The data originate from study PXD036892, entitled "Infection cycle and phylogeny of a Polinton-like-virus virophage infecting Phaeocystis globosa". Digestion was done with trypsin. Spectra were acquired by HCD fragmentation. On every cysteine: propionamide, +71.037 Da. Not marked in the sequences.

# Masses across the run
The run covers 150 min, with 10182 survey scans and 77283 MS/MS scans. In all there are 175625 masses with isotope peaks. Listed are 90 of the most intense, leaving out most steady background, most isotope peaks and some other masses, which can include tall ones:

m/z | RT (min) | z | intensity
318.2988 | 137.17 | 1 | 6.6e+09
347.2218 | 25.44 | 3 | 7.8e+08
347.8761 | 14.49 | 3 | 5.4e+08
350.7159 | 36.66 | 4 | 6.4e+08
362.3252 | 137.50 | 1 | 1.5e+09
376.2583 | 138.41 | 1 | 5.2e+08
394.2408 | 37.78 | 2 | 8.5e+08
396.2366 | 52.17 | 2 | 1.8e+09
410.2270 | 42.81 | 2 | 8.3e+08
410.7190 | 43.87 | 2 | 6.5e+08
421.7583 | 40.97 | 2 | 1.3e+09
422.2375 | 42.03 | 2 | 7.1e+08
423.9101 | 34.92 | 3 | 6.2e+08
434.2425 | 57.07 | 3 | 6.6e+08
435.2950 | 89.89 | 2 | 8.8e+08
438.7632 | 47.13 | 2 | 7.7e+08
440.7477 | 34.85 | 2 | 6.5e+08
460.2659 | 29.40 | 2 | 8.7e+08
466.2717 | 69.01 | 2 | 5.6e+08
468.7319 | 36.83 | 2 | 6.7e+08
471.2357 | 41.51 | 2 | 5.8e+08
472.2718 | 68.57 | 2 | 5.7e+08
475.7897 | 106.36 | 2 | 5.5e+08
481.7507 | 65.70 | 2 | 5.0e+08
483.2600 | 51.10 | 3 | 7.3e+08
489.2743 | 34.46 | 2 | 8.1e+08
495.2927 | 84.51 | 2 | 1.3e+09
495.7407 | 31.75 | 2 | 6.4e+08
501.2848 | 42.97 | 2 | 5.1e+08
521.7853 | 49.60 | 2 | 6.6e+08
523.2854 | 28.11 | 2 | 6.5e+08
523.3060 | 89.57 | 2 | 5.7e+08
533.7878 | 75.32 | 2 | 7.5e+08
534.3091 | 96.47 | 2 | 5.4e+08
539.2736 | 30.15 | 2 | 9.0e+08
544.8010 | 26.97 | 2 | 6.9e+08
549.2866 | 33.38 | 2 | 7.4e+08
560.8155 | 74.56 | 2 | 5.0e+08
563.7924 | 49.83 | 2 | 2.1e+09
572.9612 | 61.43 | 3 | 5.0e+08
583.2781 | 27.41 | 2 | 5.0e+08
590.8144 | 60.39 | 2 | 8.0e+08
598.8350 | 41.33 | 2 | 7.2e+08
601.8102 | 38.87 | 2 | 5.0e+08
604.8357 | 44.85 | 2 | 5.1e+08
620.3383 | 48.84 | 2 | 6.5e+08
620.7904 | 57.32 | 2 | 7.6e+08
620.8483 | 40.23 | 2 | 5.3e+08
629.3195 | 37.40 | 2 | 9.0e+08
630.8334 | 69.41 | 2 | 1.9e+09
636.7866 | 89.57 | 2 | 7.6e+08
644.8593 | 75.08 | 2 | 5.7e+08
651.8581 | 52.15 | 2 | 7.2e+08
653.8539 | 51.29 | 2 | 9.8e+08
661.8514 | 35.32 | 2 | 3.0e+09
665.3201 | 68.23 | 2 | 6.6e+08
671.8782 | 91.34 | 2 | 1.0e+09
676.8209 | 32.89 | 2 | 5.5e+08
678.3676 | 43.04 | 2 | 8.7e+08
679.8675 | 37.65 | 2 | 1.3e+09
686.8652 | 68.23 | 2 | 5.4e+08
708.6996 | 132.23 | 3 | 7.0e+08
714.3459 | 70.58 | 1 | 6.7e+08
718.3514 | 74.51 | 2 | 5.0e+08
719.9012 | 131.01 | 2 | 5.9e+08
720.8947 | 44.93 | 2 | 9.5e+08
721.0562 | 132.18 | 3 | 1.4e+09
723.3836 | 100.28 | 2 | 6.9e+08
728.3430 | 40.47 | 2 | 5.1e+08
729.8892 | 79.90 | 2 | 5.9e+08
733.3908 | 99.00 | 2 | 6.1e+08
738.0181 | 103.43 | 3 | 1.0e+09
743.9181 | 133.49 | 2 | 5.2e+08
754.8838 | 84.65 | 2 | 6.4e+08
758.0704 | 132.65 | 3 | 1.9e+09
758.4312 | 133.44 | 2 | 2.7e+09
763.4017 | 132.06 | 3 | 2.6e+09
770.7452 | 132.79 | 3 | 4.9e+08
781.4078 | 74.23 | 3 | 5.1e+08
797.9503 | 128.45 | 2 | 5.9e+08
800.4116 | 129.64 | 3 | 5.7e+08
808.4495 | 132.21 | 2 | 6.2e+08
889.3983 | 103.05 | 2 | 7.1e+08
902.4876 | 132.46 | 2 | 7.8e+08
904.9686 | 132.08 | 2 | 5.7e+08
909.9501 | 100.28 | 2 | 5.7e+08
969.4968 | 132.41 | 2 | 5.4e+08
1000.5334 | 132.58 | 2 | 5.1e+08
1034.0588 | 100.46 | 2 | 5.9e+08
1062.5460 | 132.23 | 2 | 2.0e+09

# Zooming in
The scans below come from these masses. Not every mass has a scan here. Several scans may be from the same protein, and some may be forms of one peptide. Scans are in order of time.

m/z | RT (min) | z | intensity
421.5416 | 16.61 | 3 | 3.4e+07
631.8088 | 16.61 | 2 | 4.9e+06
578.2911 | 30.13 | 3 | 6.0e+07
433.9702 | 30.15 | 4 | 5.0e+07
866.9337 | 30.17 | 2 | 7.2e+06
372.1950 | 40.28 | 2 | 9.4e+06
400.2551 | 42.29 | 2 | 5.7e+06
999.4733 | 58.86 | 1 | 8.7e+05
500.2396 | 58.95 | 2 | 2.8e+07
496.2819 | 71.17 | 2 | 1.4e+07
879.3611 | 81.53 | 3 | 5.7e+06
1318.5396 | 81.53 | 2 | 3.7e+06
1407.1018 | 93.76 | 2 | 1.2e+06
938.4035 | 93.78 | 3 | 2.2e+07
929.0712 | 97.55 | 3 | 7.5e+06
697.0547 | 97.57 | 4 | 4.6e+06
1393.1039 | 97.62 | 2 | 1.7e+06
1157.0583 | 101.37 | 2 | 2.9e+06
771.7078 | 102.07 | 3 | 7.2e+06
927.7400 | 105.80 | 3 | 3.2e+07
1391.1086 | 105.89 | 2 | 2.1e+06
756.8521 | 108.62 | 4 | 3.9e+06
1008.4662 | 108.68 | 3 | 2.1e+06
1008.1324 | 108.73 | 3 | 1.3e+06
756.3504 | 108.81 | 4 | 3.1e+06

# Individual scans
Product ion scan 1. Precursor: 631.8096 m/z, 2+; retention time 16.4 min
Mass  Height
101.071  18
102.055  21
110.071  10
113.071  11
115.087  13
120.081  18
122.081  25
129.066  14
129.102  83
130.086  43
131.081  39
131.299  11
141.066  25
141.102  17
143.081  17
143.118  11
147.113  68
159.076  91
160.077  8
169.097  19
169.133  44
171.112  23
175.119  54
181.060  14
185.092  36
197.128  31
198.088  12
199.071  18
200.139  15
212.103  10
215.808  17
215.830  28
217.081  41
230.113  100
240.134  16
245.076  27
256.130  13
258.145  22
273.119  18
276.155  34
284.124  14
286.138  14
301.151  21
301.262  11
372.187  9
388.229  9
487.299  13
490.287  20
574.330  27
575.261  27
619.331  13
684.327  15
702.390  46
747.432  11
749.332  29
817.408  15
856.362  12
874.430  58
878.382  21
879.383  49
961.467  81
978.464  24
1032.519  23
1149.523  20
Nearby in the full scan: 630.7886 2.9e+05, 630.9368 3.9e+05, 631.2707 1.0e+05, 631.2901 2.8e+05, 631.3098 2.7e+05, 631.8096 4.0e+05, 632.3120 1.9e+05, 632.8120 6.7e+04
Sequence: IGDDDKETIEK
Conf.: 0.99
Peak assignments:
ion	m/z
y1-H2O	129.102
y1	147.113
y1-NH3	130.086
y2	276.155
y10 2+	575.261
b2	171.112
a3	258.145
imm. E	102.055
y10	1149.523
y4	490.287
b3	286.138
y5	619.331
b8-H2O	856.362
a2	143.118

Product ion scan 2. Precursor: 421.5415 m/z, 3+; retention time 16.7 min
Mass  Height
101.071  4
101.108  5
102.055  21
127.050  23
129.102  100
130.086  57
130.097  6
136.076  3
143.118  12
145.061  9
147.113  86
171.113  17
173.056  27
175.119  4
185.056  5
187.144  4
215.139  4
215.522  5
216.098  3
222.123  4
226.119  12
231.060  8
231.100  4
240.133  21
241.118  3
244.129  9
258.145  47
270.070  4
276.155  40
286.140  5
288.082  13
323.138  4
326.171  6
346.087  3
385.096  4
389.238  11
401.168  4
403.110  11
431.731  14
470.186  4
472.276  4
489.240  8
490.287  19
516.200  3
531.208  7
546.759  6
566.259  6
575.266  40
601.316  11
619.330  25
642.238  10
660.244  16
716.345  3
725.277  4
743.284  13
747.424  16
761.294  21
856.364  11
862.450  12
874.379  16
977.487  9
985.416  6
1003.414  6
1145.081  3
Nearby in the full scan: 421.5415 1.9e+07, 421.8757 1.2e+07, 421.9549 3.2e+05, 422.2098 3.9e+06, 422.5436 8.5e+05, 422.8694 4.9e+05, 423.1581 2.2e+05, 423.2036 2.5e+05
The same neutral mass as scan 1, in a different charge state and at about the same time. Shared peaks include that scan's b2, b3, y1, y2, y4, y5 and y10 2+.
Sequence: IGDDDKETIEK
Conf.: 0.99
Peak assignments:
ion	m/z
y1-H2O	129.102
y1	147.113
y1-NH3	130.086
a3	258.145
y2	276.155
y10 2+	575.266
int. GD	173.056
y5	619.330
imm. E	102.055
y4	490.287
b2	171.113
b8	874.379
y6	747.424
y7 2+	431.731
int. GDD	288.082
a2	143.118
y7	862.450
b8-H2O	856.364
y3	389.238
y5-H2O	601.316
int. GDDD	403.110
y8	977.487
int. GD-CO	145.061
int. DK	244.129
y8 2+	489.240
int. DD	231.060
y10-H2O 2+	566.259
y9 2+	546.759
b3	286.140
imm. K	101.108
b4	401.168
int. TI	215.139
int. TI-CO	187.144
y4-H2O	472.276
b5	516.200
int. DDD	346.087

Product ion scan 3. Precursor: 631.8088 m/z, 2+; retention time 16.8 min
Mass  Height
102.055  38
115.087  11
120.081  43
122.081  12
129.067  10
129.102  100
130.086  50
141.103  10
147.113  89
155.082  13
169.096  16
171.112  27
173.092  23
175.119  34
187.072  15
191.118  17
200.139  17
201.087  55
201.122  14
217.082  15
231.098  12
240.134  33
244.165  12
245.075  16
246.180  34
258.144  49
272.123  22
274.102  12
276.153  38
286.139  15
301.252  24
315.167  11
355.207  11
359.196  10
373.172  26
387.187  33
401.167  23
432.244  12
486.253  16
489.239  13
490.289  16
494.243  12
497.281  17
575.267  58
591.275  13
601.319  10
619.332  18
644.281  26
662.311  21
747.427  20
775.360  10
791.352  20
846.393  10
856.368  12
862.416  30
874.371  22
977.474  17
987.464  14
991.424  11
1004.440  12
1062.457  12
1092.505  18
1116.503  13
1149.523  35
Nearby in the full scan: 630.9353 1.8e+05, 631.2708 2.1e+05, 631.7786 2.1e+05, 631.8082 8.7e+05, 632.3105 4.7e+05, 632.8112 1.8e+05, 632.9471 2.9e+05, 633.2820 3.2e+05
The same neutral mass as scan 2, at another charge and at about the same time. The peaks in common include scan 2's y1, y2, y4, y5, y6, y8, y8 2+ and y10 2+.
Sequence: IGDDDKETIEK
Conf.: 0.99
Peak assignments:
ion	m/z
y1-H2O	129.102
y1	147.113
y10 2+	575.267
y1-NH3	130.086
a3	258.144
y2	276.153
imm. E	102.055
y10	1149.523
b2	171.112
a4	373.172
b6	644.281
b4	401.167
b8	874.371
y6	747.427
y5	619.332
y9	1092.505
y8	977.474
y4	490.289
b3	286.139
b9	987.464
b10	1116.503
y8 2+	489.239
int. ET	231.098
b9 2+	494.243
b8-H2O	856.368
y5-H2O	601.319

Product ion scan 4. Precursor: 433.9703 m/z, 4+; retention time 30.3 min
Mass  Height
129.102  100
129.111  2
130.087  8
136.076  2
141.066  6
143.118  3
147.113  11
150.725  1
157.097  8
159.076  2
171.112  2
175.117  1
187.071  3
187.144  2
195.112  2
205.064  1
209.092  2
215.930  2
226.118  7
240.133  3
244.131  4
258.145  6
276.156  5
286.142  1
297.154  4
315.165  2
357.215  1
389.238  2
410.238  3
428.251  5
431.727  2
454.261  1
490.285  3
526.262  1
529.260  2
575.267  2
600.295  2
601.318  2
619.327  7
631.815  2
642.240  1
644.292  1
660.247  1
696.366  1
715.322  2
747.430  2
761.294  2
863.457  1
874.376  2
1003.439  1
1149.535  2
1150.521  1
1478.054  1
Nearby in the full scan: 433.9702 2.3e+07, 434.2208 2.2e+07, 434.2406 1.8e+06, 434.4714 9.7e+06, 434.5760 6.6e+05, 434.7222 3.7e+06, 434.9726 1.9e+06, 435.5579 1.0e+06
Against scan 1, the neutral mass is about 470.25 Da heavier. The peaks in common include scan 1's y1, y2, y4, y5, y10 and y10 2+.
Sequence: GVADKIGDDDKETIEK
Conf.: 0.99
Peak assignments:
ion	m/z
a2	129.102
y1	147.113
b2	157.097
y1-NH3	130.087
y5	619.327
y2-H2O	258.145
y2	276.156
int. ADKI	428.251
int. DK	244.131
int. AD	187.071
y4	490.285
int. VA-CO	143.118
int. ADK	315.165
int. AD-CO	159.076
y10 2+	575.267
y10	1149.535
y11 2+	631.815
int. VA	171.112
y7 2+	431.727
y3	389.238
y6	747.430
y5-H2O	601.318
int. DKI	357.215
y14 3+	526.262
int. VAD	286.142

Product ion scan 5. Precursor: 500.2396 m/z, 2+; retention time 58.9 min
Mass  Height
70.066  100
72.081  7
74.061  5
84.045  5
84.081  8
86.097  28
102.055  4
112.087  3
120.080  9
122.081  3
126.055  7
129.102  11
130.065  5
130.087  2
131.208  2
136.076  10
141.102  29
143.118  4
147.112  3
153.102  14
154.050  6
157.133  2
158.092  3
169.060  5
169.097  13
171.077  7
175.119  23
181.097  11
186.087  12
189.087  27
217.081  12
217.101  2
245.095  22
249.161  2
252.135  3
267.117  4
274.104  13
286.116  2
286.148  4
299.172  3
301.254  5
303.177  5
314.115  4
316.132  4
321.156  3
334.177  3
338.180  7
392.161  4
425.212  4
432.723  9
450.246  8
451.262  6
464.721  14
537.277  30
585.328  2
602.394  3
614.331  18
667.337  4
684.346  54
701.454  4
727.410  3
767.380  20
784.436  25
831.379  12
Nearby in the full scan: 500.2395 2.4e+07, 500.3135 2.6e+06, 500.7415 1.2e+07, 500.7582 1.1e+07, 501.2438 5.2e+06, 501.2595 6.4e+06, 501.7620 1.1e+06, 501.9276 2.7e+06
Sequence: APM(ox)FSFQR
Conf.: 0.99
Peak assignments:
ion	m/z
imm. P	70.066
y5	684.346
y4	537.277
a2	141.102
y1	175.119
int. PM(ox)	245.095
y6-CH4SO	767.380
y7 2+	464.721
b2	169.097
y6	831.379
imm. F	120.080
y7-CH4SO 2+	432.723
y3	450.246
imm. Q-NH3	84.045
y2	303.177
b3	316.132
y2-NH3	286.148
int. PM(ox)F	392.161
y1-NH3	158.092
imm. R-NH3	112.087
b3-CH4SO	252.135
int. PM(ox)-CO	217.101

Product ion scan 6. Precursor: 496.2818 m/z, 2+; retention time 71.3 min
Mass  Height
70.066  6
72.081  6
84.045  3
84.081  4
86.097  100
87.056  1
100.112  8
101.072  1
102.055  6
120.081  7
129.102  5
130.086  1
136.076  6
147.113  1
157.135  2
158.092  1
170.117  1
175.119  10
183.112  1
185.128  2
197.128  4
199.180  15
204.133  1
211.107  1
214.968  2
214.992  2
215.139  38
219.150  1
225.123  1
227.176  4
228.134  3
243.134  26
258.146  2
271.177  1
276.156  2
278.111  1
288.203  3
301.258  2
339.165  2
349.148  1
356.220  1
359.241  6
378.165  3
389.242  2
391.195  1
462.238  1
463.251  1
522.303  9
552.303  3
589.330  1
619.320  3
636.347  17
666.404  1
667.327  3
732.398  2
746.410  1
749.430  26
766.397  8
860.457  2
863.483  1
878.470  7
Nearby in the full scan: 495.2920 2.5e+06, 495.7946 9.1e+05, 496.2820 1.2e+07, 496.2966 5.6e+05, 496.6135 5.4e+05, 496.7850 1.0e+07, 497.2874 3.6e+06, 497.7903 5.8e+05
Sequence: unidentified

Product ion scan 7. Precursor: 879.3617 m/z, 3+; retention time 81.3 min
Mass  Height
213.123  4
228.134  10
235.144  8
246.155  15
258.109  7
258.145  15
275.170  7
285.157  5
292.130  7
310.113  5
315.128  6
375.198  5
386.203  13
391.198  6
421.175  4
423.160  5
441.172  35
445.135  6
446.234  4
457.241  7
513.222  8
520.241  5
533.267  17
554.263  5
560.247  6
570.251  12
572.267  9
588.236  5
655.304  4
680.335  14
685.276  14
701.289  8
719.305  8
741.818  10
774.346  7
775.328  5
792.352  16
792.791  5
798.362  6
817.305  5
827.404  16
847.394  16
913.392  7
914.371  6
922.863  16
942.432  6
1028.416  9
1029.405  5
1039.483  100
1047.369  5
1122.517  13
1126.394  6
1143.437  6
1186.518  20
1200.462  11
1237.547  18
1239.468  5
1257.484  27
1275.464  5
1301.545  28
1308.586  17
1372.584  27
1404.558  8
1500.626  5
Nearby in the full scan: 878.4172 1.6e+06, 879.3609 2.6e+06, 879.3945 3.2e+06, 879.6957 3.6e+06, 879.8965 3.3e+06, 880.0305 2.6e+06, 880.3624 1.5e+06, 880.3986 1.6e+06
Sequence: VYQESGGAPGGGGDFGGDDDLDGHDEL
Conf.: 0.99
Peak assignments:
ion	m/z
int. PGGGGD	441.172
y12	1257.484
b8	792.352
y19 2+	922.863
y6	685.276
y5	570.251
y11	1200.462
y9	1028.416
a2	235.144
y13	1404.558
y8	913.392
b8-H2O	774.346
y10	1143.437
b3	391.198
y7	798.362
b8-NH3	775.328
y12-H2O	1239.468
int. DGH	310.113
b4	520.241

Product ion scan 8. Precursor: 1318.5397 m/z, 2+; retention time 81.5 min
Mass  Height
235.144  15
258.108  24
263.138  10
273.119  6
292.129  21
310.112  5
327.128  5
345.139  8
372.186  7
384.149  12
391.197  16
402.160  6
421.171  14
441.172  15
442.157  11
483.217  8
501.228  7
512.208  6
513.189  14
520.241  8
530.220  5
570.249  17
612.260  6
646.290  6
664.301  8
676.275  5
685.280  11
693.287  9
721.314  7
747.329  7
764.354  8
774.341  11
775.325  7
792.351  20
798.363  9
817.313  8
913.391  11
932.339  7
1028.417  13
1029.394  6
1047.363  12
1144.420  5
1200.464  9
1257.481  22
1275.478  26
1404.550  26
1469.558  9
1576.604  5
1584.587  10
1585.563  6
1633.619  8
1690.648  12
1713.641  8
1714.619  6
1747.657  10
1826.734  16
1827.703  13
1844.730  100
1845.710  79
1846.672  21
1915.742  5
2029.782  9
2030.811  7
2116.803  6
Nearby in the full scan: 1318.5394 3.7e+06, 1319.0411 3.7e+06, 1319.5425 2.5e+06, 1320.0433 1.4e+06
The same neutral mass as scan 7, at another charge and at about the same time. Recurring here: scan 7's y5, y6, y7, y8, y9, y11, y12 and y13.
Sequence: VYQESGGAPGGGGDFGGDDDLDGHDEL
Conf.: 0.99
Peak assignments:
ion	m/z
y19	1844.730
y13	1404.550
int. QE	258.108
y12	1257.481
int. YQ	292.129
b8	792.351
y5	570.249
y19-H2O	1826.734
b3	391.197
a2	235.144
int. PGGGGD	441.172
int. YQE	421.171
y9	1028.417
y17	1690.648
y6	685.280
y8	913.391
b8-H2O	774.341
y18	1747.657
b2	263.138
y11	1200.464
y22	2029.782
y7	798.363
y16	1633.619
y16 2+	817.313
a8	764.354
int. QES	345.139
b6	664.301
b4	520.241
b7	721.314
b8-NH3	775.325
b6-H2O	646.290
int. SGGA	273.119
y23	2116.803
int. QESG	402.160
y20	1915.742
int. QES-H2O	327.128
y15	1576.604
int. DGH	310.112

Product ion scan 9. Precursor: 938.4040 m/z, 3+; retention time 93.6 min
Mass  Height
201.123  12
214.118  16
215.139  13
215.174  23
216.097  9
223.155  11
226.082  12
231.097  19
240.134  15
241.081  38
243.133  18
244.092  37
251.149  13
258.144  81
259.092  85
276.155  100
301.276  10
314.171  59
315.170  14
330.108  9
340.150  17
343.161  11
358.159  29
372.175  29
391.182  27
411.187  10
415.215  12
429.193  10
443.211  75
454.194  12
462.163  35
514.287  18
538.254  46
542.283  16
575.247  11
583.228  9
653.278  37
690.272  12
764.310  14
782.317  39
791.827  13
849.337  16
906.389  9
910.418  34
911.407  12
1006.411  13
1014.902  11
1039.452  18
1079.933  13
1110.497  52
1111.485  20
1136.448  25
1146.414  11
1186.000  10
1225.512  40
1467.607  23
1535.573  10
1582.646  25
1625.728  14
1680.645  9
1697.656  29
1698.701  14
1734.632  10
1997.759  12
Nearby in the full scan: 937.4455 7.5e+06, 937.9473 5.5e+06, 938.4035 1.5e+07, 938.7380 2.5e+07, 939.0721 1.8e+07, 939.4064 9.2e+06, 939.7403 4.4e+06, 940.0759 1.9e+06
Sequence: ALEEVNEW(diox)LDDNQDAEKEDFDEK
Conf.: 0.85
Peak assignments:
ion	m/z
y2	276.155
int. EE	259.092
y2-H2O	258.144
b4	443.211
b3	314.171
y9	1110.497
y4	538.254
y10	1225.512
y6	782.317
int. EE-H2O	241.081
int. NE	244.092
y5	653.278
int. NEW(diox)	462.163
y7	910.418
int. EEV	358.159
y14	1697.656
int. LEE	372.175
y3	391.182
y18 2+	1136.448
y13	1582.646
y12	1467.607
int. EE-CO	231.097
int. LE	243.133
y8	1039.452
a5	514.287
int. EEV-H2O	340.150
int. VN	214.118
y14 2+	849.337
b5	542.283
y6-H2O	764.310
y13 2+	791.827
y16-NH3 2+	1006.411
int. LE-CO	215.139
int. NE-H2O	226.082
a4	415.215
y16 2+	1014.902
int. NEW(diox)L	575.247
int. EVN	343.161
y19 2+	1186.000
int. NE-CO	216.097
y14-NH3	1680.645

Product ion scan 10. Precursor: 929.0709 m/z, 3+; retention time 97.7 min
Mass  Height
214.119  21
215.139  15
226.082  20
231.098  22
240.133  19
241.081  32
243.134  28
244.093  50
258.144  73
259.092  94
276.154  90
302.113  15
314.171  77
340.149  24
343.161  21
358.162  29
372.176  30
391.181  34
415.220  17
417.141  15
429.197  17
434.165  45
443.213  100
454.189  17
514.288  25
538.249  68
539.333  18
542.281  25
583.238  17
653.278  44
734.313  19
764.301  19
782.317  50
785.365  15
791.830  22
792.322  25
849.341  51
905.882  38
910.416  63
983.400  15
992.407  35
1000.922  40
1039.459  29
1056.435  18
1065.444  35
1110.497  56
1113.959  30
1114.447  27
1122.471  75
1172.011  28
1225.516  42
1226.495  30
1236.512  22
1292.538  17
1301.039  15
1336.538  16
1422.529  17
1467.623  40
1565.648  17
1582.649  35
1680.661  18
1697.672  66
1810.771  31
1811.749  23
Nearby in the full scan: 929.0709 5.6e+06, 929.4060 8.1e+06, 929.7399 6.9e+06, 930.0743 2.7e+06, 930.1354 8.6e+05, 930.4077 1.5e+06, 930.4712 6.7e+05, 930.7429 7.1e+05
Relative to scan 9, this peptide measures about 28.00 Da lighter. Recurring here: that scan's y8, y9, y10, y12, y13, y13 2+, y14 and y14 2+. Shifted by that mass, divided by the ion's charge: that scan's y16 2+ to 1000.922, y18 2+ to 1122.471, y19 2+ to 1172.011.
Sequence: ALEEVNEW(kyn)LDDNQDAEKEDFDEK
Conf.: 0.90
Peak assignments:
ion	m/z
b4	443.213
int. EE	259.092
y2	276.154
b3	314.171
y18 2+	1122.471
y2-H2O	258.144
y4	538.249
y14	1697.672
y7	910.416
y9	1110.497
y14 2+	849.341
y6	782.317
int. NE	244.093
int. NEW(kyn)	434.165
y5	653.278
y10	1225.516
y12	1467.623
y16 2+	1000.922
y15 2+	905.882
y16-NH3 2+	992.407
y17 2+	1065.444
y13	1582.649
y3	391.181
int. EE-H2O	241.081
y15	1810.771
y18-NH3 2+	1113.959
int. LEE	372.176
int. EEV	358.162
y8	1039.459
y19 2+	1172.011
int. LE	243.134
b5	542.281
a5	514.288
int. EEV-H2O	340.149
y13 2+	791.830
int. EE-CO	231.098
y20 2+	1236.512
int. EVN	343.161
int. VN	214.119
int. NE-H2O	226.082
y12 2+	734.313
y6-H2O	764.301
y14-NH3	1680.661
y17-H2O 2+	1056.435
a4	415.220
y21-NH3 2+	1292.538
y11-NH3	1336.538
b7	785.365
y21 2+	1301.039
int. LE-CO	215.139

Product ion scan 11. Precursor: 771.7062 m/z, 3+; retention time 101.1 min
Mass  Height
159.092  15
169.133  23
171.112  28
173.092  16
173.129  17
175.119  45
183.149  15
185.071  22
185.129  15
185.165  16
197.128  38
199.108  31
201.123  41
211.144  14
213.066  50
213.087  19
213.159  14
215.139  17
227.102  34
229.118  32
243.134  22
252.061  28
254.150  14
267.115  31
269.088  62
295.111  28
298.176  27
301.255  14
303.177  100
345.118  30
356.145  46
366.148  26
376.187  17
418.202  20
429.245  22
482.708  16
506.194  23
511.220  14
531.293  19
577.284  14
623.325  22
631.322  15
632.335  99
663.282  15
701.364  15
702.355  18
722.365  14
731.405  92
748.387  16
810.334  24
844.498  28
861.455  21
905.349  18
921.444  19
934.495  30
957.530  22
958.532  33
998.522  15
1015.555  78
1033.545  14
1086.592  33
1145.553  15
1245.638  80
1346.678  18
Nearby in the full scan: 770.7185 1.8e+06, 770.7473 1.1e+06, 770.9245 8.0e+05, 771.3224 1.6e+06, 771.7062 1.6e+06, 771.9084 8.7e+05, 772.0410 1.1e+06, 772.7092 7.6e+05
Sequence: M(ox)FADSIEATGSTAGNLVTLD(me)NR
Conf.: 0.45
Competing matches: M(ox)FADSIEATGSTAGNLVTLDNR(me) [0.35]
The fragments leave the site open.
Peak assignments, assuming the first:
ion	m/z
y5	632.335
y6	731.405
y9	1015.555
y1	175.119
y10	1086.592
y8	958.532
a2	267.115
b2	295.111
b3	366.148
b7	810.334
y3	418.202
y4	531.293
b6-H2O	663.282
y9-NH3	998.522

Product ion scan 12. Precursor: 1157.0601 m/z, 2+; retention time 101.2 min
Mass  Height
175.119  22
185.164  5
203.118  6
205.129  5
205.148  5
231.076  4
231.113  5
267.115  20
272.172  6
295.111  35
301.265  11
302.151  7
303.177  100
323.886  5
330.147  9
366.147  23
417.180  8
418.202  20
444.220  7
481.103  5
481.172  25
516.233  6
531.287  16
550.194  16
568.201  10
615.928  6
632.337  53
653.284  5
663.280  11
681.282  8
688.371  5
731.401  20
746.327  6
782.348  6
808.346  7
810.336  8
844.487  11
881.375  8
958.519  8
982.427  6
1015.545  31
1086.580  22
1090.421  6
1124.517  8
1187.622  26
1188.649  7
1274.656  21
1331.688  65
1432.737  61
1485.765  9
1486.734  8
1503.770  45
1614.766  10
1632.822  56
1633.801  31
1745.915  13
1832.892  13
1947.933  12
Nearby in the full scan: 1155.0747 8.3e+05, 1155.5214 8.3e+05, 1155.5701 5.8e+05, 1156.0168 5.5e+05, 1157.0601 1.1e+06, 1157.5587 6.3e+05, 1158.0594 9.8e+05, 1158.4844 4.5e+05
Sequence: M(ox)FADSIEATGSTAGNLVTLD(me)NR
Conf.: 0.40
Competing matches: M(ox)FADSIEATGSTAGNLVTLDNR(me) [0.30]
The fragments leave the site open.
Peak assignments, assuming the first:
ion	m/z
y13	1331.688
y14	1432.737
y16	1632.822
y5	632.337
y15	1503.770
b2	295.111
y9	1015.545
y11	1187.622
b4	481.172
b3	366.147
y10	1086.580
y1	175.119
y12	1274.656
a2	267.115
y6	731.401
y3	418.202
y4	531.287
b5-H2O	550.194
y17	1745.915
y19	1947.933
y7	844.487
b6-H2O	663.280
b5	568.201
y15-H2O	1485.765
b6	681.282
b7	810.336
b8	881.375
y8	958.519
y15-NH3	1486.734
b3-CH4SO	302.151
b9	982.427
b2-CH4SO	231.113

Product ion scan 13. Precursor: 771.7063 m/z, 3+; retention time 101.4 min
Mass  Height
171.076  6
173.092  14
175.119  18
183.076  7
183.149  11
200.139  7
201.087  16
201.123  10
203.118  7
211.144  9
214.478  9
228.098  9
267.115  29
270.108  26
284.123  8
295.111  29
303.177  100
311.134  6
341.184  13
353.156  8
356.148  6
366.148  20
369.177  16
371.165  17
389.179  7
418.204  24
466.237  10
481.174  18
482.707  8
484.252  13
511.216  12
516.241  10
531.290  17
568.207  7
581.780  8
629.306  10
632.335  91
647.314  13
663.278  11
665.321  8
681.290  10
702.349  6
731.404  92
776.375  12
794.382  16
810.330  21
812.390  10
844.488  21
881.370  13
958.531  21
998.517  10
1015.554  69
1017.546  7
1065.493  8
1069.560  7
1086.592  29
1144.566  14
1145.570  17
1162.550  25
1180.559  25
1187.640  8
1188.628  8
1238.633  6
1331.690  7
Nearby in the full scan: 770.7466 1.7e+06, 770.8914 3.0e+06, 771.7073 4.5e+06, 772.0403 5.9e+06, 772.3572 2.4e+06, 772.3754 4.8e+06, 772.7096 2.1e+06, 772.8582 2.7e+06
Sequence: M(ox)FADSIEATGSTAGNLVTLD(me)NR
Conf.: 0.40
Competing matches: M(ox)FADSIEATGSTAGNLVTLDNR(me) [0.35]
The fragments leave the site open.
Peak assignments, assuming the first:
ion	m/z
y6	731.404
y5	632.335
y9	1015.554
a2	267.115
b2	295.111
y10	1086.592
y3	418.204
b7	810.330
y7	844.488
y8	958.531
b3	366.148
y1	175.119
b4	481.174
y4	531.290
int. EA	201.087
int. AT	173.092
b8	881.370
b6-H2O	663.278
y9-NH3	998.517
int. SI	201.123
b6	681.290
y11	1187.640
y10-NH3	1069.560
int. EA-H2O	183.076
y13	1331.690
b5	568.207

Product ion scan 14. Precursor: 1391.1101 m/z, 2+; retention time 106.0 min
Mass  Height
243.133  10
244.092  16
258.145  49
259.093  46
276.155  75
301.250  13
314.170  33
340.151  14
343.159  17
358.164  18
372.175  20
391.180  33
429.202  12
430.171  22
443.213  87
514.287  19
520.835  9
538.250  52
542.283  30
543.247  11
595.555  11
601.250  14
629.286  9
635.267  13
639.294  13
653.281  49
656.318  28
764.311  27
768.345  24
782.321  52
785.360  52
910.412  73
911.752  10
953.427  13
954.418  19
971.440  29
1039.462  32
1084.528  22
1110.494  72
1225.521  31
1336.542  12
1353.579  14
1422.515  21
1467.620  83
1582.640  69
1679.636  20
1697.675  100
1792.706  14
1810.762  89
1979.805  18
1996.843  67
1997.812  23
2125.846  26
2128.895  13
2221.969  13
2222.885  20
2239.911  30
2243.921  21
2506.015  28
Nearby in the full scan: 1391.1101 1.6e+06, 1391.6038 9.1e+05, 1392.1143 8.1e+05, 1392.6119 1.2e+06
Against scan 10, this peptide measures about 3.99 Da lighter. The peaks in common include scan 10's y7, y8, y9, y10, y12, y13, y14 and y15.
Sequence: ALEEVNEWLDDNQDAEKEDFDEK
Conf.: 0.99
Peak assignments:
ion	m/z
y14	1697.675
y15	1810.762
b4	443.213
y12	1467.620
y2	276.155
y7	910.412
y9	1110.494
y13	1582.640
y16	1996.843
b7	785.360
y4	538.250
y6	782.321
y2-H2O	258.145
y5	653.281
int. EE	259.093
y3	391.180
b3	314.170
y8	1039.462
y10	1225.521
b5	542.283
y18	2239.911
b8	971.440
b21	2506.015
b6	656.318
y6-H2O	764.311
y17	2125.846
b7-NH3	768.345
int. NEW	430.171
b9	1084.528
b19	2243.921
int. LEE	372.175
y14-H2O	1679.636
y18-NH3	2222.885
b8-NH3	954.418
a5	514.287
y16-NH3	1979.805
int. EVN	343.159
int. NE	244.092
y11	1353.579
b8-H2O	953.427
y5-H2O	635.267
b6-NH3	639.294
b18	2128.895
y11-NH3	1336.542
int. LE	243.133

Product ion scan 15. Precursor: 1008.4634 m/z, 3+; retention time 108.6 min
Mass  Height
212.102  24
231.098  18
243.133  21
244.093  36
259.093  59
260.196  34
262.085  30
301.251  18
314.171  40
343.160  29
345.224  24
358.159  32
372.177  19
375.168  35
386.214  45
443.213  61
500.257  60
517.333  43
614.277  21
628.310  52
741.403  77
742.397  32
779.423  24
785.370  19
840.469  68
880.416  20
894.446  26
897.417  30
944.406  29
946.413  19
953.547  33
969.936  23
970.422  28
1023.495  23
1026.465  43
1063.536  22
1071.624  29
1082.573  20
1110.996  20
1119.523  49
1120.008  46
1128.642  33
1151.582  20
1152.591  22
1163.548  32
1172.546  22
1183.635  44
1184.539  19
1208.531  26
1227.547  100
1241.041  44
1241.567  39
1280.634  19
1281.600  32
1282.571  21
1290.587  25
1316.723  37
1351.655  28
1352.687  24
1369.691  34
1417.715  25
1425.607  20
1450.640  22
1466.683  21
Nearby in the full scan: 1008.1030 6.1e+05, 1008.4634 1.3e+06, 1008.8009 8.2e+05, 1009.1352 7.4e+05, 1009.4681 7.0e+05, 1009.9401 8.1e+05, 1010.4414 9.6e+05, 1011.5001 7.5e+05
Sequence: ALEEVNEWLDDNQDAEKEDFDEKLK via the M+1 peak
Conf.: 0.98
Peak assignments:
ion	m/z
b4	443.213
y18 2+	1119.523
y20 2+	1241.041
y4	517.333
y17 2+	1026.465
b3	314.171
y2	260.196
y21-H2O 2+	1281.600
int. EEV	358.159
int. EVN	343.160
y11	1351.655
y7	894.446
y21 2+	1290.587
y6	779.423
y16 2+	969.936
y8	1023.495
y9 M+1	1152.591
y12	1466.683
y9	1151.582
y18-NH3 2+	1110.996
int. LEE	372.177
y10	1280.634
b7	785.370

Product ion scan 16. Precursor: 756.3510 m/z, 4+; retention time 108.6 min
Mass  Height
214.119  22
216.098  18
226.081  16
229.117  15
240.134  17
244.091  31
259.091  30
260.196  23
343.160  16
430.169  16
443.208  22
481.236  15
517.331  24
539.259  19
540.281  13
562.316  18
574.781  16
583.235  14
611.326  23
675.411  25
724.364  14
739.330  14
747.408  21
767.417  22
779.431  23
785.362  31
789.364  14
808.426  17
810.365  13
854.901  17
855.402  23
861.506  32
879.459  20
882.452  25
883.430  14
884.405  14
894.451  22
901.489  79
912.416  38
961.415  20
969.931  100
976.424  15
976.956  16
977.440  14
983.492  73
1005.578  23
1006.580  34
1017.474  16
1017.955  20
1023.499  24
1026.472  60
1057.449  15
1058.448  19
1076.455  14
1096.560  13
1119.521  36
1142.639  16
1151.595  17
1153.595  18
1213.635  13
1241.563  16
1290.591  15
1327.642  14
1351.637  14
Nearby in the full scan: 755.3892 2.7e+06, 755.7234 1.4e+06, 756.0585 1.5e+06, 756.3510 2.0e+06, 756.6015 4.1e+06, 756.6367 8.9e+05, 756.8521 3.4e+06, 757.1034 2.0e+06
Compared with scan 14, this peptide measures about 241.17 Da heavier. Shared peaks include scan 14's b4 and b7. Shifted by that mass: scan 14's y2 to 517.331 (y4 here), y4 to 779.431 (y6 here), y5 to 894.451 (y7 here), y6 to 1023.499 (y8 here), y7 to 1151.595 (y9 here).
Sequence: ALEEVNEWLDDNQDAEKEDFDEKLK
Conf.: 0.99
Peak assignments:
ion	m/z
y16 2+	969.931
y17 2+	1026.472
y15 2+	912.416
y18 2+	1119.521
b7	785.362
y8	1023.499
y4	517.331
y2	260.196
y14 2+ M+1	855.402
y6	779.431
y7	894.451
b4	443.208
y16-NH3 2+	961.415
y17-NH3 2+	1017.955
y9	1151.595
y14 2+	854.901
int. EVN	343.160
y17-H2O 2+	1017.474
int. NEW	430.169
y21 2+	1290.591
y13-NH3 2+	789.364

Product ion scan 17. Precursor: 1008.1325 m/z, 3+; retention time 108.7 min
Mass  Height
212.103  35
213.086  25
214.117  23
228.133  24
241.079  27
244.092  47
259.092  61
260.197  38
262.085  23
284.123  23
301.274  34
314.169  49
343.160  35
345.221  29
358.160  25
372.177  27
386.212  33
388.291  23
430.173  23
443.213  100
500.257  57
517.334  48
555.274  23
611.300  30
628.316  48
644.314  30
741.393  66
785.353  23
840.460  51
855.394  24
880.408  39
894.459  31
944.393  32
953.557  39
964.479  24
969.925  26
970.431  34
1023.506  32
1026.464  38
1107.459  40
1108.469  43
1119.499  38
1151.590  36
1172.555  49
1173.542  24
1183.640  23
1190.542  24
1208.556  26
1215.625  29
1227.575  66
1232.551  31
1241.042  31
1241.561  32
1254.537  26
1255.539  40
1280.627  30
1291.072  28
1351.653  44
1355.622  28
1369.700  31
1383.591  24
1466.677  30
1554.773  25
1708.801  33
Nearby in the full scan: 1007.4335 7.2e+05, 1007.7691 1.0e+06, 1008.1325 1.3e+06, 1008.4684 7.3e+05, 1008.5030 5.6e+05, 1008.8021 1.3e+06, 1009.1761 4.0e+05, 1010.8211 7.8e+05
Same neutral mass as scan 16, at another charge and at about the same time. Recurring here: that scan's y2, y4, y7, y8, y9, y16 2+, y17 2+ and y18 2+.
Sequence: ALEEVNEWLDDNQDAEKEDFDEKLK
Conf.: 0.99
Peak assignments:
ion	m/z
b4	443.213
b3	314.169
y4	517.334
y11	1351.653
y17 2+	1026.464
y2	260.197
y18 2+	1119.499
y9	1151.590
int. EVN	343.160
y16 2+ M+1	970.431
y14	1708.801
y8	1023.506
y20 2+	1241.042
y7	894.459
y20-NH3 2+	1232.551
y12	1466.677
y10	1280.627
int. LEE	372.177
y16 2+	969.925
int. EEV	358.160
y3	388.291
b7	785.353
int. NEW	430.173

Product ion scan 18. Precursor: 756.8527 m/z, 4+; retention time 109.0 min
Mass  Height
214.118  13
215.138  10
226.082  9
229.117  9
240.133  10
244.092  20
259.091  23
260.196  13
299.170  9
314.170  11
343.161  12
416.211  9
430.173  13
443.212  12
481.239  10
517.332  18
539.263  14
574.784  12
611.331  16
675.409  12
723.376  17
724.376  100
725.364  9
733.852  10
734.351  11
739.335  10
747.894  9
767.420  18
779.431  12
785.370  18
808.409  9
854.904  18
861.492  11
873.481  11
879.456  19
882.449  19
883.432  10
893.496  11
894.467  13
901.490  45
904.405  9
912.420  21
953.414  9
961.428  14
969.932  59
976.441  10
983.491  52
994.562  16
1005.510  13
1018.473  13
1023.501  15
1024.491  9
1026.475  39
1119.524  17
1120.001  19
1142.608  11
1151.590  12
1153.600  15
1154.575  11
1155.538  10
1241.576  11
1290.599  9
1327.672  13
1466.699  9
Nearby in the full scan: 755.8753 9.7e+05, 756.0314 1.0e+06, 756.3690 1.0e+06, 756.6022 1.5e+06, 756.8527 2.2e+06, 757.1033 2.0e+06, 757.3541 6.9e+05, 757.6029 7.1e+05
Sequence: ALEEVNEWLDDNQDAEKEDFDEKLK via the M+2 peak
Conf.: 0.99
Peak assignments:
ion	m/z
y16 2+	969.932
y17 2+	1026.475
y15 2+	912.420
y4	517.332
b7	785.370
y14 2+	854.904
y18 2+	1119.524
y8	1023.501
y16-NH3 2+	961.428
y7	894.467
int. NEW	430.173
y2	260.196
y9	1151.590
b4	443.212
y6	779.431
int. EVN	343.161
b3	314.170
y12 2+ M+1	734.351
y12 2+	733.852
y12	1466.699
y21 2+	1290.599

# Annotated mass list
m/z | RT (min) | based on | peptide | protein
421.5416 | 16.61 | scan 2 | IGDDDKETIEK | Uncharacterized protein (A0A7S0EII7)
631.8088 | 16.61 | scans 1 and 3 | IGDDDKETIEK | Uncharacterized protein (A0A7S0EII7)
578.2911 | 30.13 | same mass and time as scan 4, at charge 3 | GVADKIGDDDKETIEK | Uncharacterized protein (A0A7S0EII7)
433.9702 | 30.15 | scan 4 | GVADKIGDDDKETIEK | Uncharacterized protein (A0A7S0EII7)
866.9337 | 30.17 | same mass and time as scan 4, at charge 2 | GVADKIGDDDKETIEK | Uncharacterized protein (A0A7S0EII7)
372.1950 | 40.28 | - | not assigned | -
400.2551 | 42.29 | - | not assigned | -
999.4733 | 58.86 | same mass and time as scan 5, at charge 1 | APM(ox)FSFQR | MGS-like domain-containing protein (A0A7S0DZE2)
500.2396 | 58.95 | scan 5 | APM(ox)FSFQR | MGS-like domain-containing protein (A0A7S0DZE2)
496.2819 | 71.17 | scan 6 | not assigned | -
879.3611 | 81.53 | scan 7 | VYQESGGAPGGGGDFGGDDDLDGHDEL | Uncharacterized protein (A0A7S0EII7)
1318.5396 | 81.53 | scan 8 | VYQESGGAPGGGGDFGGDDDLDGHDEL | Uncharacterized protein (A0A7S0EII7)
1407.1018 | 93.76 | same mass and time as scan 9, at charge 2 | ALEEVNEW(diox)LDDNQDAEKEDFDEK | Uncharacterized protein (A0A7S0EII7)
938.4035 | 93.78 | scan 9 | ALEEVNEW(diox)LDDNQDAEKEDFDEK | Uncharacterized protein (A0A7S0EII7)
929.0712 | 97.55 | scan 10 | ALEEVNEW(kyn)LDDNQDAEKEDFDEK | Uncharacterized protein (A0A7S0EII7)
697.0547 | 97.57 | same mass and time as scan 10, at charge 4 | ALEEVNEW(kyn)LDDNQDAEKEDFDEK | Uncharacterized protein (A0A7S0EII7)
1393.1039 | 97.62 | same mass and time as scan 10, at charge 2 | ALEEVNEW(kyn)LDDNQDAEKEDFDEK | Uncharacterized protein (A0A7S0EII7)
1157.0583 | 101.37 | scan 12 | M(ox)FADSIEATGSTAGNLVTLD(me)NR (only a guess) | MGS-like domain-containing protein (A0A7S0DZE2), if the peptide is right
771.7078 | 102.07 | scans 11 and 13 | M(ox)FADSIEATGSTAGNLVTLD(me)NR (only a guess) | MGS-like domain-containing protein (A0A7S0DZE2), if the peptide is right
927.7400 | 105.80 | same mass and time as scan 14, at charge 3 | ALEEVNEWLDDNQDAEKEDFDEK | Uncharacterized protein (A0A7S0EII7)
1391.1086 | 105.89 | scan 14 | ALEEVNEWLDDNQDAEKEDFDEK | Uncharacterized protein (A0A7S0EII7)
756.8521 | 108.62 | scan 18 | ALEEVNEWLDDNQDAEKEDFDEKLK via the M+2 peak | Uncharacterized protein (A0A7S0EII7)
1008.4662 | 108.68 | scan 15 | ALEEVNEWLDDNQDAEKEDFDEKLK via the M+1 peak | Uncharacterized protein (A0A7S0EII7)
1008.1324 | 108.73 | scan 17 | ALEEVNEWLDDNQDAEKEDFDEKLK | Uncharacterized protein (A0A7S0EII7)
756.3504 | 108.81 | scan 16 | ALEEVNEWLDDNQDAEKEDFDEKLK | Uncharacterized protein (A0A7S0EII7)

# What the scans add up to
- Scans 1, 2, 3, 4, 7, 8, 9, 10, 14, 15, 16, 17 and 18: 5 peptides of Uncharacterized protein (PANT1444_LOCUS8548, A0A7S0EII7, Phaeocystis antarctica). These scans cover residues 599-639 and 652-678 of its 678 residues.